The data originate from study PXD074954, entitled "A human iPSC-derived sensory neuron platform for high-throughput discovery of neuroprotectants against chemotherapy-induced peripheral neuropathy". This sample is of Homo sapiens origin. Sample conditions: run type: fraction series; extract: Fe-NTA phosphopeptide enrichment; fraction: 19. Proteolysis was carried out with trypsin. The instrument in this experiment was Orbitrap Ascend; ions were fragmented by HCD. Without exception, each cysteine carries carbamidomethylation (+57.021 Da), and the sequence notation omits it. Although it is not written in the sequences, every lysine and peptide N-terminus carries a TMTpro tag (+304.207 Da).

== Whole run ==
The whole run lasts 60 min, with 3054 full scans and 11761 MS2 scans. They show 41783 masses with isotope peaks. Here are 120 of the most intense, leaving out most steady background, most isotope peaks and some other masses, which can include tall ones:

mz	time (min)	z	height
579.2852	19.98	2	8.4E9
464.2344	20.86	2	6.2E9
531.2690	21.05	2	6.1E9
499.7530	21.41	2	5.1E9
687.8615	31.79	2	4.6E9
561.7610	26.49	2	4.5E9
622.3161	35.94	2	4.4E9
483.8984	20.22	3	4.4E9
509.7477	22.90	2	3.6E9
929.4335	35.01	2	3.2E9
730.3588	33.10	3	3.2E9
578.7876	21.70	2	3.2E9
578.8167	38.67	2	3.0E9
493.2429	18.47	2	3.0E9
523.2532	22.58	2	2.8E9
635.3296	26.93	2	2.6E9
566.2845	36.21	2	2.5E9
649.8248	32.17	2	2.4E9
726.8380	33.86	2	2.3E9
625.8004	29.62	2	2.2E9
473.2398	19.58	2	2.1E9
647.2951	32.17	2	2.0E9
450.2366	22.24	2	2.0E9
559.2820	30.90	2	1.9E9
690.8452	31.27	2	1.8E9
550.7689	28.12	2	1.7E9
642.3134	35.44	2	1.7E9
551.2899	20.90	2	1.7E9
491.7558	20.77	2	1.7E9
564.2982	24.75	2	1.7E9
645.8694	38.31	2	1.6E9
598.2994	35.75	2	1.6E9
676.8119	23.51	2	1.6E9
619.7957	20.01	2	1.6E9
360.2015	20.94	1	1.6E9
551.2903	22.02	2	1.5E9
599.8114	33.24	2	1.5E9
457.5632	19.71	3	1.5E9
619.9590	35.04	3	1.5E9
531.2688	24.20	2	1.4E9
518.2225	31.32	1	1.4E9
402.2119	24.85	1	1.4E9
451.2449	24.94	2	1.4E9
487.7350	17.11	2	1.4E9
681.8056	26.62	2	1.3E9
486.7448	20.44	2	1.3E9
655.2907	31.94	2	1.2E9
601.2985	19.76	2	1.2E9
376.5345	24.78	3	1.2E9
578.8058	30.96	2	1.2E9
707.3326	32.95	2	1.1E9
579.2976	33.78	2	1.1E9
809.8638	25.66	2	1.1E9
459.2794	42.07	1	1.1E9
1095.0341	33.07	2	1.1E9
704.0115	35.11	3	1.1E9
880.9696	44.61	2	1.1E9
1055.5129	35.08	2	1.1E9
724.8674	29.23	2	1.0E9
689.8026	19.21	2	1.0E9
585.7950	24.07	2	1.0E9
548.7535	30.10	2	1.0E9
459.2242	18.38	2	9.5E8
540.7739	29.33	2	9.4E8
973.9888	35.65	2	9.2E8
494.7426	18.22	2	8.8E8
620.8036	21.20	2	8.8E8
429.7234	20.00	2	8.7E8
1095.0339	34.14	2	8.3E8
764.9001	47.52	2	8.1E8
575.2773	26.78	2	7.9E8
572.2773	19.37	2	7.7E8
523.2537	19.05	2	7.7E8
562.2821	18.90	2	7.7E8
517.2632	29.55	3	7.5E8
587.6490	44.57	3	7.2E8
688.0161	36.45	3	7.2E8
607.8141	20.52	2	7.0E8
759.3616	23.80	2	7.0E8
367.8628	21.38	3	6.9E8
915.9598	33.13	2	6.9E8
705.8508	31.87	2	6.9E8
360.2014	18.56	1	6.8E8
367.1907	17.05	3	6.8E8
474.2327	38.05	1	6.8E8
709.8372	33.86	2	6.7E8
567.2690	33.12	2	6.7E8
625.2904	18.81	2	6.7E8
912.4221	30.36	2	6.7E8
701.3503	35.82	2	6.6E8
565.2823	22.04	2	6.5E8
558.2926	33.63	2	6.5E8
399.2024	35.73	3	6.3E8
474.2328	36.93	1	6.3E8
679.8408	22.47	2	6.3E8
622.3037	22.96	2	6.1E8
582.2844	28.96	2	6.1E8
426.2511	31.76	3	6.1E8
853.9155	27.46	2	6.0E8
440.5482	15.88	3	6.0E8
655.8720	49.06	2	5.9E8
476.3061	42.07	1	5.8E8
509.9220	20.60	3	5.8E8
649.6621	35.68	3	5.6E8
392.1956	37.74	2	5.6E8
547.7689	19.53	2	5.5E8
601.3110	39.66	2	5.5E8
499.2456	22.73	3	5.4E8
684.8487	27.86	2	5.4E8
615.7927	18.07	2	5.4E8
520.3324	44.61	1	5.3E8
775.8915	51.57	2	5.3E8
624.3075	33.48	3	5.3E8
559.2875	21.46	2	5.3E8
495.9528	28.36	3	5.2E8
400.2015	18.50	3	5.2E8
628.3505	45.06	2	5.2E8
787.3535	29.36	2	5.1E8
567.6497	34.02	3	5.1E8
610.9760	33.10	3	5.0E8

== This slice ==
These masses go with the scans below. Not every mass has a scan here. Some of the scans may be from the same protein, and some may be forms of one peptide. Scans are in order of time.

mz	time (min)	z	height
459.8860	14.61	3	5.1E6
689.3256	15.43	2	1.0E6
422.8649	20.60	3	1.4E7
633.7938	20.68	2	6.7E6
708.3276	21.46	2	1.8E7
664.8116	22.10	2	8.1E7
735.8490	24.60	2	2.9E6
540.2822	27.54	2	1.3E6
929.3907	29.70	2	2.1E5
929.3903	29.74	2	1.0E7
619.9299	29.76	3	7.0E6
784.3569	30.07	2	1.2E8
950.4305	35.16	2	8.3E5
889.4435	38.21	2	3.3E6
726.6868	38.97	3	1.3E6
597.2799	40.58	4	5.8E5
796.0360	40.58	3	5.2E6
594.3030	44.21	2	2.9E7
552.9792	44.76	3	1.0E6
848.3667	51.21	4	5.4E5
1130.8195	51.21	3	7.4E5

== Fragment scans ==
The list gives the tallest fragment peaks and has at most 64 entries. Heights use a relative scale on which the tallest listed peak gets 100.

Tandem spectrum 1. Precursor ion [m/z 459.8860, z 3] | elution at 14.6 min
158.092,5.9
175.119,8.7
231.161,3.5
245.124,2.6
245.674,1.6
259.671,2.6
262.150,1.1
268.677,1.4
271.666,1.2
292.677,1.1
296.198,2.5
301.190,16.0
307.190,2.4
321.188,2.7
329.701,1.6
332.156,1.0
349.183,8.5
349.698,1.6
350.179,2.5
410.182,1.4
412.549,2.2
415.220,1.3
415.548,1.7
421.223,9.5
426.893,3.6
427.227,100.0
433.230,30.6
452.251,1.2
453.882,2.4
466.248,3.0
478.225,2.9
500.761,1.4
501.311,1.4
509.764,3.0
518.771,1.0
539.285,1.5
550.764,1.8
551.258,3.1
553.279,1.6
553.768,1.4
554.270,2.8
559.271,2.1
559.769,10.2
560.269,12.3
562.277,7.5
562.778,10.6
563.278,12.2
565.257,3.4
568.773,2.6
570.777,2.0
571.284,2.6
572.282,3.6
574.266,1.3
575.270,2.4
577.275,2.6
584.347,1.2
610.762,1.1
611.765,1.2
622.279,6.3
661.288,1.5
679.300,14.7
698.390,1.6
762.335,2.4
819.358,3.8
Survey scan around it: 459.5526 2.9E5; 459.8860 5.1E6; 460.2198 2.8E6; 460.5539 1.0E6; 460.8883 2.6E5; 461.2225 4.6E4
Proposed peptide: RGT[Phospho]GGSESSR, 0.99
Interpreted peaks:
ion	m/z
y1	175.12
y2	262.15
y3	349.18
y4	478.23
y5	565.26
y6	622.28
y7	679.30
b1++	231.16
b2++	259.67
b3++	350.18
y1-NH3	158.09
y2-NH3	245.12
y3-NH3	332.16
y7-H2O	661.29
y8-H3PO4	762.34
y9-H3PO4	819.36
y9-H3PO4++	410.18
b2-NH3	501.31
b3-H3PO4++	301.19
b4-H3PO4++	329.70
b7-H3PO4++	466.25
b8-H3PO4++	509.76
b9-H3PO4++	553.28
parent-H3PO4+++	427.23
parent-H2O+++	453.88

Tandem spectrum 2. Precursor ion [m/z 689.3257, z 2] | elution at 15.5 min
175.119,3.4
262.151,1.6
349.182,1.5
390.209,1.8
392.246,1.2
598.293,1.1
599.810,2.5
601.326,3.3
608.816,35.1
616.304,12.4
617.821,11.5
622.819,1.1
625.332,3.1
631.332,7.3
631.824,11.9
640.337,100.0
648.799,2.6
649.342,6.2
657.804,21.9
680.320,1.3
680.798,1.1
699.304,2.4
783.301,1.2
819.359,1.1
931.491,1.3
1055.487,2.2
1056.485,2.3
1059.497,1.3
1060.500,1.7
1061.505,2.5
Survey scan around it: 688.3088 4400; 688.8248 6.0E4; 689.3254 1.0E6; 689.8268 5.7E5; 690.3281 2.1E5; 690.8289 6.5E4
The same neutral mass as scan 1, at another charge. A modification may sit on another residue here, which would move the fragments between the two sites. The peaks in common include scan 1's y1, y2 and y3.
Proposed peptide: RGTGGS[Phospho]ESSR, 0.60; or RGT[Phospho]GGSESSR, 0.30
Localization is not certain.
Interpreted peaks (best match):
ion	m/z
y1	175.12
y2	262.15
y3	349.18
y9-H3PO4	819.36
b7-H3PO4	931.49
parent-H3PO4++	640.34
parent-H2O++	680.32

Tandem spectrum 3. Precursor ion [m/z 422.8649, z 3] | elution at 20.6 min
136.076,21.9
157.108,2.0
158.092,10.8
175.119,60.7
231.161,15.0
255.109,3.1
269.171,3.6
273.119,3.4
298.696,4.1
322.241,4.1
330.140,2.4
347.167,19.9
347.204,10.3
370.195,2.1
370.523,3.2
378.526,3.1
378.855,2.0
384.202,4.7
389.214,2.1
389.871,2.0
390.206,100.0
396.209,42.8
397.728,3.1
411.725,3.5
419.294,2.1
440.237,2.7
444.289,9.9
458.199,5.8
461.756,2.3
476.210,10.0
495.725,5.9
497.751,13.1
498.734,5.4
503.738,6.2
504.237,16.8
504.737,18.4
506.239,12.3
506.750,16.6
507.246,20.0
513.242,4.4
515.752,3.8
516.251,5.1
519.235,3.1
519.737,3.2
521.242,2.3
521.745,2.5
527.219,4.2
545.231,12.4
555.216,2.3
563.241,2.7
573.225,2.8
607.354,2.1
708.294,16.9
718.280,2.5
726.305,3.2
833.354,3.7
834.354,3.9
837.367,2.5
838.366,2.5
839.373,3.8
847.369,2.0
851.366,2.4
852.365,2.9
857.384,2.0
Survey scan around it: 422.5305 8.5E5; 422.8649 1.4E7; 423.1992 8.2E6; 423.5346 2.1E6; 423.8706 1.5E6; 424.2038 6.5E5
Proposed peptide: RYS[Phospho]EGDR, 0.99
Interpreted peaks:
ion	m/z
y1	175.12
y3	347.17
y4	476.21
b1++	231.16
y1-H2O	157.11
y1-NH3	158.09
y2-NH3	273.12
y3-NH3	330.14
y4-H2O	458.20
y5-H3PO4	545.23
y6-H3PO4	708.29
b2-NH3	607.35
b3-H3PO4++	347.20
b4-H3PO4++	411.73
b5-H3PO4++	440.24
b6-H3PO4++	497.75
parent-H3PO4+++	390.21
imm Y	136.08

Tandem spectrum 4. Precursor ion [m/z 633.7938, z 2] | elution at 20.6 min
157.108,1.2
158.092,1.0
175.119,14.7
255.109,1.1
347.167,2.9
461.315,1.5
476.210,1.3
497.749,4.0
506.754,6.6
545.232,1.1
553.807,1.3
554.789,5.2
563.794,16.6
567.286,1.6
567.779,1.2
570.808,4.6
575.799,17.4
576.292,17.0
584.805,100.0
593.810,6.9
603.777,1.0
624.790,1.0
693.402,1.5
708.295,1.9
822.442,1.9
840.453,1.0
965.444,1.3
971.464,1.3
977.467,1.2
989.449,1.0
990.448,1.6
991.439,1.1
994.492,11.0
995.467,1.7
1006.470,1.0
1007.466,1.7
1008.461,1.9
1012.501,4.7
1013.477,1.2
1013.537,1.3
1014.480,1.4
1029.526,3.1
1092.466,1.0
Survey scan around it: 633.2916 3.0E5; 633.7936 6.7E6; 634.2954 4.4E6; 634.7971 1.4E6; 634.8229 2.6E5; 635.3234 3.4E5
Same neutral mass as scan 3, in a different charge state and at about the same time. Recurring here: that scan's y1, y3 and y4.
Proposed peptide: RYS[Phospho]EGDR, 0.99
Interpreted peaks:
ion	m/z
y1	175.12
y3	347.17
y4	476.21
b1	461.32
b6	1092.47
y1-H2O	157.11
y1-NH3	158.09
y5-H3PO4	545.23
y6-H3PO4	708.30
b3-H3PO4	693.40
b4-H3PO4	822.44
b6-H3PO4	994.49
b6-H3PO4++	497.75
parent-H3PO4++	584.81
parent-H2O++	624.79

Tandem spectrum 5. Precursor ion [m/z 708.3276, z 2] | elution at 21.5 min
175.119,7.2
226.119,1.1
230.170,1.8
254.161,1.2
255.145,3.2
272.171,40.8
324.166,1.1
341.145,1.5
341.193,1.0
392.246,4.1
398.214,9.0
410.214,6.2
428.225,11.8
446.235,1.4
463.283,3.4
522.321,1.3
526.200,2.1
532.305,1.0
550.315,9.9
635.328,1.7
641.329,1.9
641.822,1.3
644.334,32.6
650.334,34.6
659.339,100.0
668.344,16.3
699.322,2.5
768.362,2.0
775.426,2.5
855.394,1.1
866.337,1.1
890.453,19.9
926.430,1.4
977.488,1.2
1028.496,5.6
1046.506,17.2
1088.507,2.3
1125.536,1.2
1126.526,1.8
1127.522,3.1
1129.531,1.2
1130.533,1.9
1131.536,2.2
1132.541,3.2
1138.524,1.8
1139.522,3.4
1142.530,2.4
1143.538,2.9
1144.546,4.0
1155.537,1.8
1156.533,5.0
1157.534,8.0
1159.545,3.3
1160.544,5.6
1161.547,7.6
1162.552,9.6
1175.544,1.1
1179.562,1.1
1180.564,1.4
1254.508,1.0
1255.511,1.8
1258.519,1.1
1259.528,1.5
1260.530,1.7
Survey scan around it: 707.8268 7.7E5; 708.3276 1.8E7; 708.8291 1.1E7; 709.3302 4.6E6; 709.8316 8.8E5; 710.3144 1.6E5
Proposed peptide: SASPQDSS[Phospho]PR, 0.99
Interpreted peaks:
ion	m/z
y1	175.12
y2	272.17
y4	526.20
y7	866.34
b1	392.25
b2	463.28
b3	550.32
b5	775.43
b6	890.45
b7	977.49
y2-H2O	254.16
y2-NH3	255.15
y3-H3PO4	341.19
y4-H3PO4	428.23
y7-H3PO4	768.36
y8-H3PO4	855.39
y9-H3PO4	926.43
b3-H2O	532.31
b8-H3PO4	1046.51
a3	522.32
parent-H3PO4++	659.34
parent-H2O++	699.32
PQ internal	226.12
PQD internal	341.15

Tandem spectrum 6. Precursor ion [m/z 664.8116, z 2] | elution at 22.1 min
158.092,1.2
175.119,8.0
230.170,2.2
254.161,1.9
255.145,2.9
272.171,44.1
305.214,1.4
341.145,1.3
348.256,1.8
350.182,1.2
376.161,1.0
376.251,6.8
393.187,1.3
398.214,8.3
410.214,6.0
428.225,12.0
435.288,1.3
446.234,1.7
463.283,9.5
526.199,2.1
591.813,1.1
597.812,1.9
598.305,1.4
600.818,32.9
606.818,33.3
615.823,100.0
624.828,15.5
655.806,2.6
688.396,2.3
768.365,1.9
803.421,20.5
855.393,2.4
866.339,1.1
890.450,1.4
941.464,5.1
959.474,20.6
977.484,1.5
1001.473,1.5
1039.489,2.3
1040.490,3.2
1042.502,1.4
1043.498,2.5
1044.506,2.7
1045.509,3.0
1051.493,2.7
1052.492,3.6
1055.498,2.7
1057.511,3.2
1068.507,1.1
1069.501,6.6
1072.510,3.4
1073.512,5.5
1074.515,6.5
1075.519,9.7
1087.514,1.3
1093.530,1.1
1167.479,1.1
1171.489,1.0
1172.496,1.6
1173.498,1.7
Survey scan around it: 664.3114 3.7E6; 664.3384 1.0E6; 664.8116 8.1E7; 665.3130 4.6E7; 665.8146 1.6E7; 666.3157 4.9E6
Compared with scan 5, this peptide measures about 87.03 Da lighter. Shared peaks include that scan's y1, y2, y4 and y7. Shifted by that mass: scan 5's b2 to 376.25 (b1 here), b3 to 463.28 (b2 here), b5 to 688.40 (b4 here), b6 to 803.42 (b5 here), b7 to 890.45 (b6 here).
Proposed peptide: ASPQDSS[Phospho]PR, 0.99
Interpreted peaks:
ion	m/z
y1	175.12
y2	272.17
y4	526.20
y7	866.34
b1	376.25
b2	463.28
b4	688.40
b5	803.42
b6	890.45
y1-NH3	158.09
y2-H2O	254.16
y2-NH3	255.15
y4-H3PO4	428.23
y7-H3PO4	768.37
y8-H3PO4	855.39
b7-H3PO4	959.47
a1	348.26
a2	435.29
parent-H3PO4++	615.82
parent-H2O++	655.81
PQD internal	341.15
whole tag	305.21

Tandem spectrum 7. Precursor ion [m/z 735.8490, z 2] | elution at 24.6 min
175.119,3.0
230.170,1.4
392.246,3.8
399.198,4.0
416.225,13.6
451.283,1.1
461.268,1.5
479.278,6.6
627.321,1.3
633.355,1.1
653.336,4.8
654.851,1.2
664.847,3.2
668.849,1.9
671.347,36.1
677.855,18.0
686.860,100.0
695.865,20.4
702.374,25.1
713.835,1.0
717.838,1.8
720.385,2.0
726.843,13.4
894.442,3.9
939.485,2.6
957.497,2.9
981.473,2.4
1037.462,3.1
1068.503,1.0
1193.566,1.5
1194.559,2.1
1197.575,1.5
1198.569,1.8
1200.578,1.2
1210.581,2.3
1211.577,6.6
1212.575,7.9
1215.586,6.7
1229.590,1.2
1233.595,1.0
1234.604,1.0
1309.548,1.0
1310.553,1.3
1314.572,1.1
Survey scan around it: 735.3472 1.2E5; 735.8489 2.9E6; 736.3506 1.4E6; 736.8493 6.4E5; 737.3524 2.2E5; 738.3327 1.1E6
Proposed peptide: SSPGS[Phospho]PGTPGSR, 0.85; or SSPGSPGT[Phospho]PGSR, 0.10
Localization is not certain.
Interpreted peaks (best match):
ion	m/z
y1	175.12
y4	416.23
y7	671.35
b1	392.25
b2	479.28
b4	633.36
y4-NH3	399.20
y7-H2O	653.34
y10-H3PO4	894.44
y11-H3PO4	981.47
b2-H2O	461.27
b5-H3PO4	702.37
b8-H3PO4	957.50
b8-H2O	1037.46
a2	451.28
parent-H3PO4++	686.86
parent-H2O++	726.84

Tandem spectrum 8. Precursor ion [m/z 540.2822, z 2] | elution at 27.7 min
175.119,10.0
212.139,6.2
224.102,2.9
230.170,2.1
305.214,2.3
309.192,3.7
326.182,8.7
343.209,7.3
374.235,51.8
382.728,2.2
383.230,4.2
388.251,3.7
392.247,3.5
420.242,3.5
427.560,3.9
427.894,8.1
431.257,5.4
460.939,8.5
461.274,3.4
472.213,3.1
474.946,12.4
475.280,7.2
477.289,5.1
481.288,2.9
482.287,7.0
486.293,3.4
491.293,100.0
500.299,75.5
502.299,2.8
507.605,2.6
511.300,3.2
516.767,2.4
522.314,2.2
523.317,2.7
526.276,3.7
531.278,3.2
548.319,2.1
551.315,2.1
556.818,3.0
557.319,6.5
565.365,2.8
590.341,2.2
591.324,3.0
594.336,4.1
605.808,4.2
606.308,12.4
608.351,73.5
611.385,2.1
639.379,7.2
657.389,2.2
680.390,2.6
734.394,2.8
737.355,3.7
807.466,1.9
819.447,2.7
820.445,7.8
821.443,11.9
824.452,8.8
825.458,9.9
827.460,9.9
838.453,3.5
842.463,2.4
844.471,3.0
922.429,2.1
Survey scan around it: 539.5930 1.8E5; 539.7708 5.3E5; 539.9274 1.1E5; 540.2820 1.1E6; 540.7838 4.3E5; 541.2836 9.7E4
Proposed peptide: S[Phospho]PPAPAR, 0.95
Interpreted peaks:
ion	m/z
y1	175.12
y3	343.21
y5	511.30
y6	608.35
b1	472.21
b4	737.36
y3-NH3	326.18
y6-NH3	591.32
b4-H3PO4	639.38
b6-H3PO4	807.47
parent-H3PO4++	491.29
parent-H2O++	531.28
whole tag	305.21

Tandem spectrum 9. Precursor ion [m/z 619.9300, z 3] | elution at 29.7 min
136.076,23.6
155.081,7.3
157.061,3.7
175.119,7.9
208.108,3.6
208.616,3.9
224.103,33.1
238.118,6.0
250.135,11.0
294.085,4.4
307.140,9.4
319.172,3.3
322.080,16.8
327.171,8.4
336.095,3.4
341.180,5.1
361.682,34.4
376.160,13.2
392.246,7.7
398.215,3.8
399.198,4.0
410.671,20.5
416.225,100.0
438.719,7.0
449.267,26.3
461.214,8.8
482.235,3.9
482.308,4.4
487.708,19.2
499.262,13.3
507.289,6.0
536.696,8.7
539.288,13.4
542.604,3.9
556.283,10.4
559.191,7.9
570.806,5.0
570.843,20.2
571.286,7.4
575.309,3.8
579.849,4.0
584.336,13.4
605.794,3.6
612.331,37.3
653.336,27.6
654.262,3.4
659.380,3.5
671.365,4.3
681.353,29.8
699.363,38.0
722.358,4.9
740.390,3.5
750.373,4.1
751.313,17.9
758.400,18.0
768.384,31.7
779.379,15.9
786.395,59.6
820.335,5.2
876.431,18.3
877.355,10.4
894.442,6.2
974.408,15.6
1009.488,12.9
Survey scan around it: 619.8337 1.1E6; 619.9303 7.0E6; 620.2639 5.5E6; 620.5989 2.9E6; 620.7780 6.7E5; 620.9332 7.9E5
Relative to scan 7, the neutral mass is about 387.08 Da heavier. Recurring here: scan 7's b1, y1 and y4.
Proposed peptide: SGYSSPGS[Phospho]PGT[Phospho]PGSR, 0.99
Interpreted peaks:
ion	m/z
y1	175.12
y3	319.17
y4	416.23
y4++	208.62
y6	654.26
y7	751.31
y7++	376.16
y10++	536.70
b1	392.25
b2	449.27
b3	612.33
b4	699.36
b5	786.40
y4-H2O	398.22
y4-NH3	399.20
y5-H3PO4	499.26
y5-H3PO4++	250.14
y6-H3PO4	556.28
y7-H3PO4	653.34
y7-H3PO4++	327.17
y8-H3PO4	820.34
y8-H3PO4++	410.67
y9-H3PO4	877.36
y10-H3PO4	974.41
y10-H3PO4++	487.71
b4-H2O	681.35
b5-H2O	768.38
b8-H3PO4	1009.49
a3	584.34
a4	671.37
a5	758.40
PG internal	155.08
PGS[Phospho] internal	322.08
PGT[Phospho] internal	336.10
imm Y	136.08

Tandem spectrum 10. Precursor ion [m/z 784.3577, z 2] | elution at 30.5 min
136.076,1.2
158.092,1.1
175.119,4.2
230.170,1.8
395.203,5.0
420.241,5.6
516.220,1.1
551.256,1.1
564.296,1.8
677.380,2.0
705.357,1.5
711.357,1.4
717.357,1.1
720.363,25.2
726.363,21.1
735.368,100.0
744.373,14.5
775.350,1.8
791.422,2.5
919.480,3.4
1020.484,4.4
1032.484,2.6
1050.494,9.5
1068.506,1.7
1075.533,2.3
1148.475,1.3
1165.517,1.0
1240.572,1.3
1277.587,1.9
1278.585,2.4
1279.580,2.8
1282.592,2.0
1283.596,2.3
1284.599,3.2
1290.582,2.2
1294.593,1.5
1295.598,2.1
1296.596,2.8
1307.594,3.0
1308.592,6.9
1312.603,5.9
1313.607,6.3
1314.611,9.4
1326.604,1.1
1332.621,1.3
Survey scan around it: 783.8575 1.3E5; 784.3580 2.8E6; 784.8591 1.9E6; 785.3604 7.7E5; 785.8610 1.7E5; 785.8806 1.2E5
Proposed peptide: DGSLNQSS[Phospho]GYR, 0.55; or DGSLNQS[Phospho]SGYR, 0.45
Localization is not certain.
Interpreted peaks (best match):
ion	m/z
y1	175.12
y3	395.20
y10	1148.48
b1	420.24
b3	564.30
b4	677.38
b5	791.42
b6	919.48
y1-NH3	158.09
y5-H3PO4	551.26
y10-H3PO4	1050.49
b8-H3PO4	1075.53
parent-H3PO4++	735.37
parent-H2O++	775.35
imm Y	136.08

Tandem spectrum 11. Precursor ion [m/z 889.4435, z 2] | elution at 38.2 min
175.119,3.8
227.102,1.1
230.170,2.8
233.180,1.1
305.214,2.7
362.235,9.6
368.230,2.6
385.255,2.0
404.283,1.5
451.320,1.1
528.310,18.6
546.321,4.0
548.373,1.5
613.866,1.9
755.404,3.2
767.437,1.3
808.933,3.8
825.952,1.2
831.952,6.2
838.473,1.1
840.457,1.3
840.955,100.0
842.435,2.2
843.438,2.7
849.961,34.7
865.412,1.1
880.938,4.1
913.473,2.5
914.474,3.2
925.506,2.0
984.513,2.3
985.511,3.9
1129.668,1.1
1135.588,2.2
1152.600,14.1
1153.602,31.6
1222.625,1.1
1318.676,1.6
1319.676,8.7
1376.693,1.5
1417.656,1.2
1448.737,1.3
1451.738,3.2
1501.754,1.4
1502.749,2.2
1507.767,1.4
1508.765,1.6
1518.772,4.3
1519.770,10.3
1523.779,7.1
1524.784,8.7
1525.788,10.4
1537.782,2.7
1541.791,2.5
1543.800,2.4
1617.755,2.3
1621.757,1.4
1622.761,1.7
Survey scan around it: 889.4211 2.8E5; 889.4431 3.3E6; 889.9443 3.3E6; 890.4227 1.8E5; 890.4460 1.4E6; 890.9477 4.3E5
Proposed peptide: GPS[Phospho]PAAASPEGSPLR, 0.99
Interpreted peaks:
ion	m/z
y1	175.12
y3	385.26
y7	755.40
y8	842.44
y9	913.47
y10	984.51
y12	1152.60
b1	362.24
b6	865.41
y3-NH3	368.23
y14-H3PO4	1318.68
b3-H3PO4	528.31
b6-H3PO4	767.44
b7-H3PO4	838.47
b8-H3PO4	925.51
parent-H3PO4++	840.46
parent-NH3++	880.94
whole tag	305.21

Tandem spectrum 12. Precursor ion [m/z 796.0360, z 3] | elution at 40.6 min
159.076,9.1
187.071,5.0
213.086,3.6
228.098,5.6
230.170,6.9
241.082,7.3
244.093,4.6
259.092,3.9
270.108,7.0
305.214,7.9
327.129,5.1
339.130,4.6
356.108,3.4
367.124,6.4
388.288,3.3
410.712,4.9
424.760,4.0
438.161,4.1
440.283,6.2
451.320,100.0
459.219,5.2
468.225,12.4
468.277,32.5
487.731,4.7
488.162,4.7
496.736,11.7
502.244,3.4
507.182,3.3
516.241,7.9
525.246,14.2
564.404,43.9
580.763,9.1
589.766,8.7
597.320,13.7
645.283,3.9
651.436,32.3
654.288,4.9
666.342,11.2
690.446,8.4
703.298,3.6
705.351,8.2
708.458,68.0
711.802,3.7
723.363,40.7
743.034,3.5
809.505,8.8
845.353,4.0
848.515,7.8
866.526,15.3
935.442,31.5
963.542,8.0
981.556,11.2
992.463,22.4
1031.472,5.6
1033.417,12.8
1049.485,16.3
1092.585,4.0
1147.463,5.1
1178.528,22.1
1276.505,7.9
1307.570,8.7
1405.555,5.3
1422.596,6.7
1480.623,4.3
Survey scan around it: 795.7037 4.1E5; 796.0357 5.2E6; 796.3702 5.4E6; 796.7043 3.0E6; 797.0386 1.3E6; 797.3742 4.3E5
Proposed peptide: YES[Phospho]GPDGGEEDGTGSLK, 0.99
Interpreted peaks:
ion	m/z
y1	451.32
y2	564.40
y3	651.44
y4	708.46
y5	809.51
y6	866.53
y7	981.56
b1	468.28
b2	597.32
b6	1033.42
b8	1147.46
b9	1276.51
b10	1405.56
y4-H2O	690.45
y6-H2O	848.52
y6-H2O++	424.76
y7-H2O	963.54
y8-H2O	1092.59
b3-H3PO4	666.34
b4-H3PO4	723.36
b6-H3PO4	935.44
b7-H3PO4	992.46
b8-H3PO4	1049.49
b9-H3PO4	1178.53
b10-H3PO4	1307.57
b11-H3PO4	1422.60
a1	440.28
GT internal	159.08
GE internal	187.07
PD internal	213.09
EE-H2O internal	241.08
GGE internal	244.09
EE internal	259.09
GPD internal	270.11
GPDG internal	327.13
whole tag	305.21

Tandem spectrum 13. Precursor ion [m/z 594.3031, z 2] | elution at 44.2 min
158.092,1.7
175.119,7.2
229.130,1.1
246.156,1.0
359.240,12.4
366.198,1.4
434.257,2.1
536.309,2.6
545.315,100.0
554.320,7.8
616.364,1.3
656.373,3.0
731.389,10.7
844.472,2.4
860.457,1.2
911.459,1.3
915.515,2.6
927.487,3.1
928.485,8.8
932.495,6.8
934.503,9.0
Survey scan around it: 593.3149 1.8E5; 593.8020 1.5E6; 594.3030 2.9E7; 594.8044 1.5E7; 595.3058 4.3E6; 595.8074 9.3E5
Proposed peptide: ELS[Phospho]DLAR, 0.50; or EIS[Phospho]DIAR, 0.50
Mass alone cannot separate the I and L versions.
Interpreted peaks (best match):
ion	m/z
y1	175.12
y2	246.16
y3	359.24
b1	434.26
y1-NH3	158.09
y2-NH3	229.13
y6-H3PO4	656.37
b3-H3PO4	616.36
b4-H3PO4	731.39
b5-H3PO4	844.47
b6-H3PO4	915.52
parent-H3PO4++	545.32

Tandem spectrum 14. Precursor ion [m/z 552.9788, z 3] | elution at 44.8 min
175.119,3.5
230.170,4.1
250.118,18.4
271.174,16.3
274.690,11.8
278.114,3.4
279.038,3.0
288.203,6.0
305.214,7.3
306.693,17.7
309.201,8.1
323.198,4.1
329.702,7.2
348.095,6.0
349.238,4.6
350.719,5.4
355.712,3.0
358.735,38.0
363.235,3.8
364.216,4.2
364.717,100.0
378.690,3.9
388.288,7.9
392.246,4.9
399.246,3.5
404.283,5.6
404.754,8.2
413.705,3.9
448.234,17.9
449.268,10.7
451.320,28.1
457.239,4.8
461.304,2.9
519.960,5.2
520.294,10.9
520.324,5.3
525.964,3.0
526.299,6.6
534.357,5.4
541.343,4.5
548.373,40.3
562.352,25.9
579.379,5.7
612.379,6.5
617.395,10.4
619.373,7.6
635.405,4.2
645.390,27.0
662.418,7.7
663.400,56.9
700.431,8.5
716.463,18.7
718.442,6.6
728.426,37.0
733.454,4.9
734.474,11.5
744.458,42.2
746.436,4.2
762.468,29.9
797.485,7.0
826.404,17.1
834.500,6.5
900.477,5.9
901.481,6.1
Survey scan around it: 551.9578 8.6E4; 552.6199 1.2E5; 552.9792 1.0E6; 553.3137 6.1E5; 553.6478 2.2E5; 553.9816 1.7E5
Proposed peptide: VHAIT[Phospho]ATQK, 0.85; or VHAITAT[Phospho]QK, 0.05
Localization is not certain.
Interpreted peaks (best match):
ion	m/z
y1	451.32
y2	579.38
b1	404.28
b2	541.34
b2++	271.17
b3	612.38
b3++	306.69
b4++	363.24
y2-NH3	562.35
y3-H2O	662.42
y3-NH3	663.40
y4-H2O	733.45
y5-H3PO4	834.50
b5-H3PO4++	404.75
parent-H3PO4+++	520.32
whole tag	305.21

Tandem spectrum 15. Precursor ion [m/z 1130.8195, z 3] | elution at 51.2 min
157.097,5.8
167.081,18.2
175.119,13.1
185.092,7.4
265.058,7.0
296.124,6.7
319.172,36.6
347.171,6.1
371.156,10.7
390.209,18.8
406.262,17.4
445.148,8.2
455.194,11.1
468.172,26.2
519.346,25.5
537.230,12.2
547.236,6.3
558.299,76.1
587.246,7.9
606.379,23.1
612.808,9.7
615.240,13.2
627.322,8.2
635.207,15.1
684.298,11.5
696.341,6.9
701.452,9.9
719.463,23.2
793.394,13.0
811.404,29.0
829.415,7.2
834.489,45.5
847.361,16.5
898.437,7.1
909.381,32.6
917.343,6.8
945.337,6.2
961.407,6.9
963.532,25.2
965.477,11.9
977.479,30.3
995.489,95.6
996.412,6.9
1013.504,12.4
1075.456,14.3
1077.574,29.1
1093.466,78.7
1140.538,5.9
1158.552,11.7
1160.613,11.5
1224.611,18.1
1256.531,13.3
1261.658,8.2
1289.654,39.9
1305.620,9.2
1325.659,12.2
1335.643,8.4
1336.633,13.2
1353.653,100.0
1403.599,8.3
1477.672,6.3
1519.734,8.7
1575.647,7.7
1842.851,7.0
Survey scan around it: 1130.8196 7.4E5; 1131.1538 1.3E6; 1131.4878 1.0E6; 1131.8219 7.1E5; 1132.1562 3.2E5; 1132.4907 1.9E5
Proposed peptide: TISIDENM[Oxidation]EPS[Phospho]PTGDFYPSPSS[Phospho]PAAGSR, 0.90; or TISIDENM[Oxidation]EPSPT[Phospho]GDFYPSPSS[Phospho]PAAGSR, 0.05
Localization is not certain.
Interpreted peaks (best match):
ion	m/z
y1	175.12
y3	319.17
y4	390.21
y6	558.30
y9	909.38
y9++	455.19
y10	996.41
y11	1093.47
y11++	547.24
y12	1256.53
y13	1403.60
y15	1575.65
b1	406.26
b2	519.35
b3	606.38
b4	719.46
b5	834.49
b6	963.53
b7	1077.57
b8	1224.61
b9	1353.65
y7-H3PO4	627.32
y9-H3PO4	811.40
y10-H3PO4	898.44
y11-H3PO4	995.49
y11-H2O	1075.46
y12-H3PO4	1158.55
y13-H3PO4	1305.62
y15-H3PO4	1477.67
b4-H2O	701.45
b8-CH4SO	1160.61
b9-CH4SO	1289.65
b9-H2O	1335.64
b9-NH3	1336.63
b11-H3PO4	1519.73
a9	1325.66
PS-CO internal	157.10
PS-H2O internal	167.08
PS internal	185.09
PS[Phospho] internal	265.06
PTGD internal	371.16
PS[Phospho]PTGD internal	635.21

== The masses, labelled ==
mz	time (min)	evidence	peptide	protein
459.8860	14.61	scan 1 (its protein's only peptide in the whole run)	RGT[Phospho]GGSESSR	SUN2 (rests on one peptide)
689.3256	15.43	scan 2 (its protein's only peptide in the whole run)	RGTGGS[Phospho]ESSR (site uncertain)	SUN2 (rests on one peptide)
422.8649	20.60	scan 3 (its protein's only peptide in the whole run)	RYS[Phospho]EGDR	KAT6A (rests on one peptide)
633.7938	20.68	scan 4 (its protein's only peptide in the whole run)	RYS[Phospho]EGDR	KAT6A (rests on one peptide)
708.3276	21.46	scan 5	SASPQDSS[Phospho]PR	NFIB
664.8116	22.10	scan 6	ASPQDSS[Phospho]PR	NFIB
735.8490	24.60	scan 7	SSPGS[Phospho]PGTPGSR (site uncertain)	MAPT
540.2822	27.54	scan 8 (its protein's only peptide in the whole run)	S[Phospho]PPAPAR	OTUD7A (or a close relative) (rests on one peptide)
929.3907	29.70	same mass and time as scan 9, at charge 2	SGYSSPGS[Phospho]PGT[Phospho]PGSR	MAPT
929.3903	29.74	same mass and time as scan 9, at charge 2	SGYSSPGS[Phospho]PGT[Phospho]PGSR	MAPT
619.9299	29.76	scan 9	SGYSSPGS[Phospho]PGT[Phospho]PGSR	MAPT
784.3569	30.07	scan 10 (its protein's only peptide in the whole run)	DGSLNQSS[Phospho]GYR (site uncertain)	FYN (rests on one peptide)
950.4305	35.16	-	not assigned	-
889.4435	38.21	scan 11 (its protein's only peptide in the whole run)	GPS[Phospho]PAAASPEGSPLR	GMIP (rests on one peptide)
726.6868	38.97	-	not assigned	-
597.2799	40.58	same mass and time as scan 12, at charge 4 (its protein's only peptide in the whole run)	YES[Phospho]GPDGGEEDGTGSLK	KLC1 (rests on one peptide)
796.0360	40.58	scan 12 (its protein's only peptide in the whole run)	YES[Phospho]GPDGGEEDGTGSLK	KLC1 (rests on one peptide)
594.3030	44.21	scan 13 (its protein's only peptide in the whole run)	ELS[Phospho]DLAR (I or L uncertain)	ZC3H12D (or a close relative) (rests on one peptide)
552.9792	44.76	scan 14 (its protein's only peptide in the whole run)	VHAIT[Phospho]ATQK (site uncertain)	GAPDH (rests on one peptide)
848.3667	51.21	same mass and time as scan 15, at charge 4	TISIDENM[Oxidation]EPS[Phospho]PTGDFYPSPSS[Phospho]PAAGSR (site uncertain)	NFIB
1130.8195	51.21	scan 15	TISIDENM[Oxidation]EPS[Phospho]PTGDFYPSPSS[Phospho]PAAGSR (site uncertain)	NFIB

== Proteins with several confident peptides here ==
- Scans 5, 6 and 15: 3 peptides of Nuclear factor 1 B-type (NFIB, O00712). These scans cover residues 274-301 and 326-335 of its 420 residues.
- Scans 7 and 9: 2 peptides of Microtubule-associated protein tau (MAPT, P10636). These scans cover residues 512-526 of its 758 residues.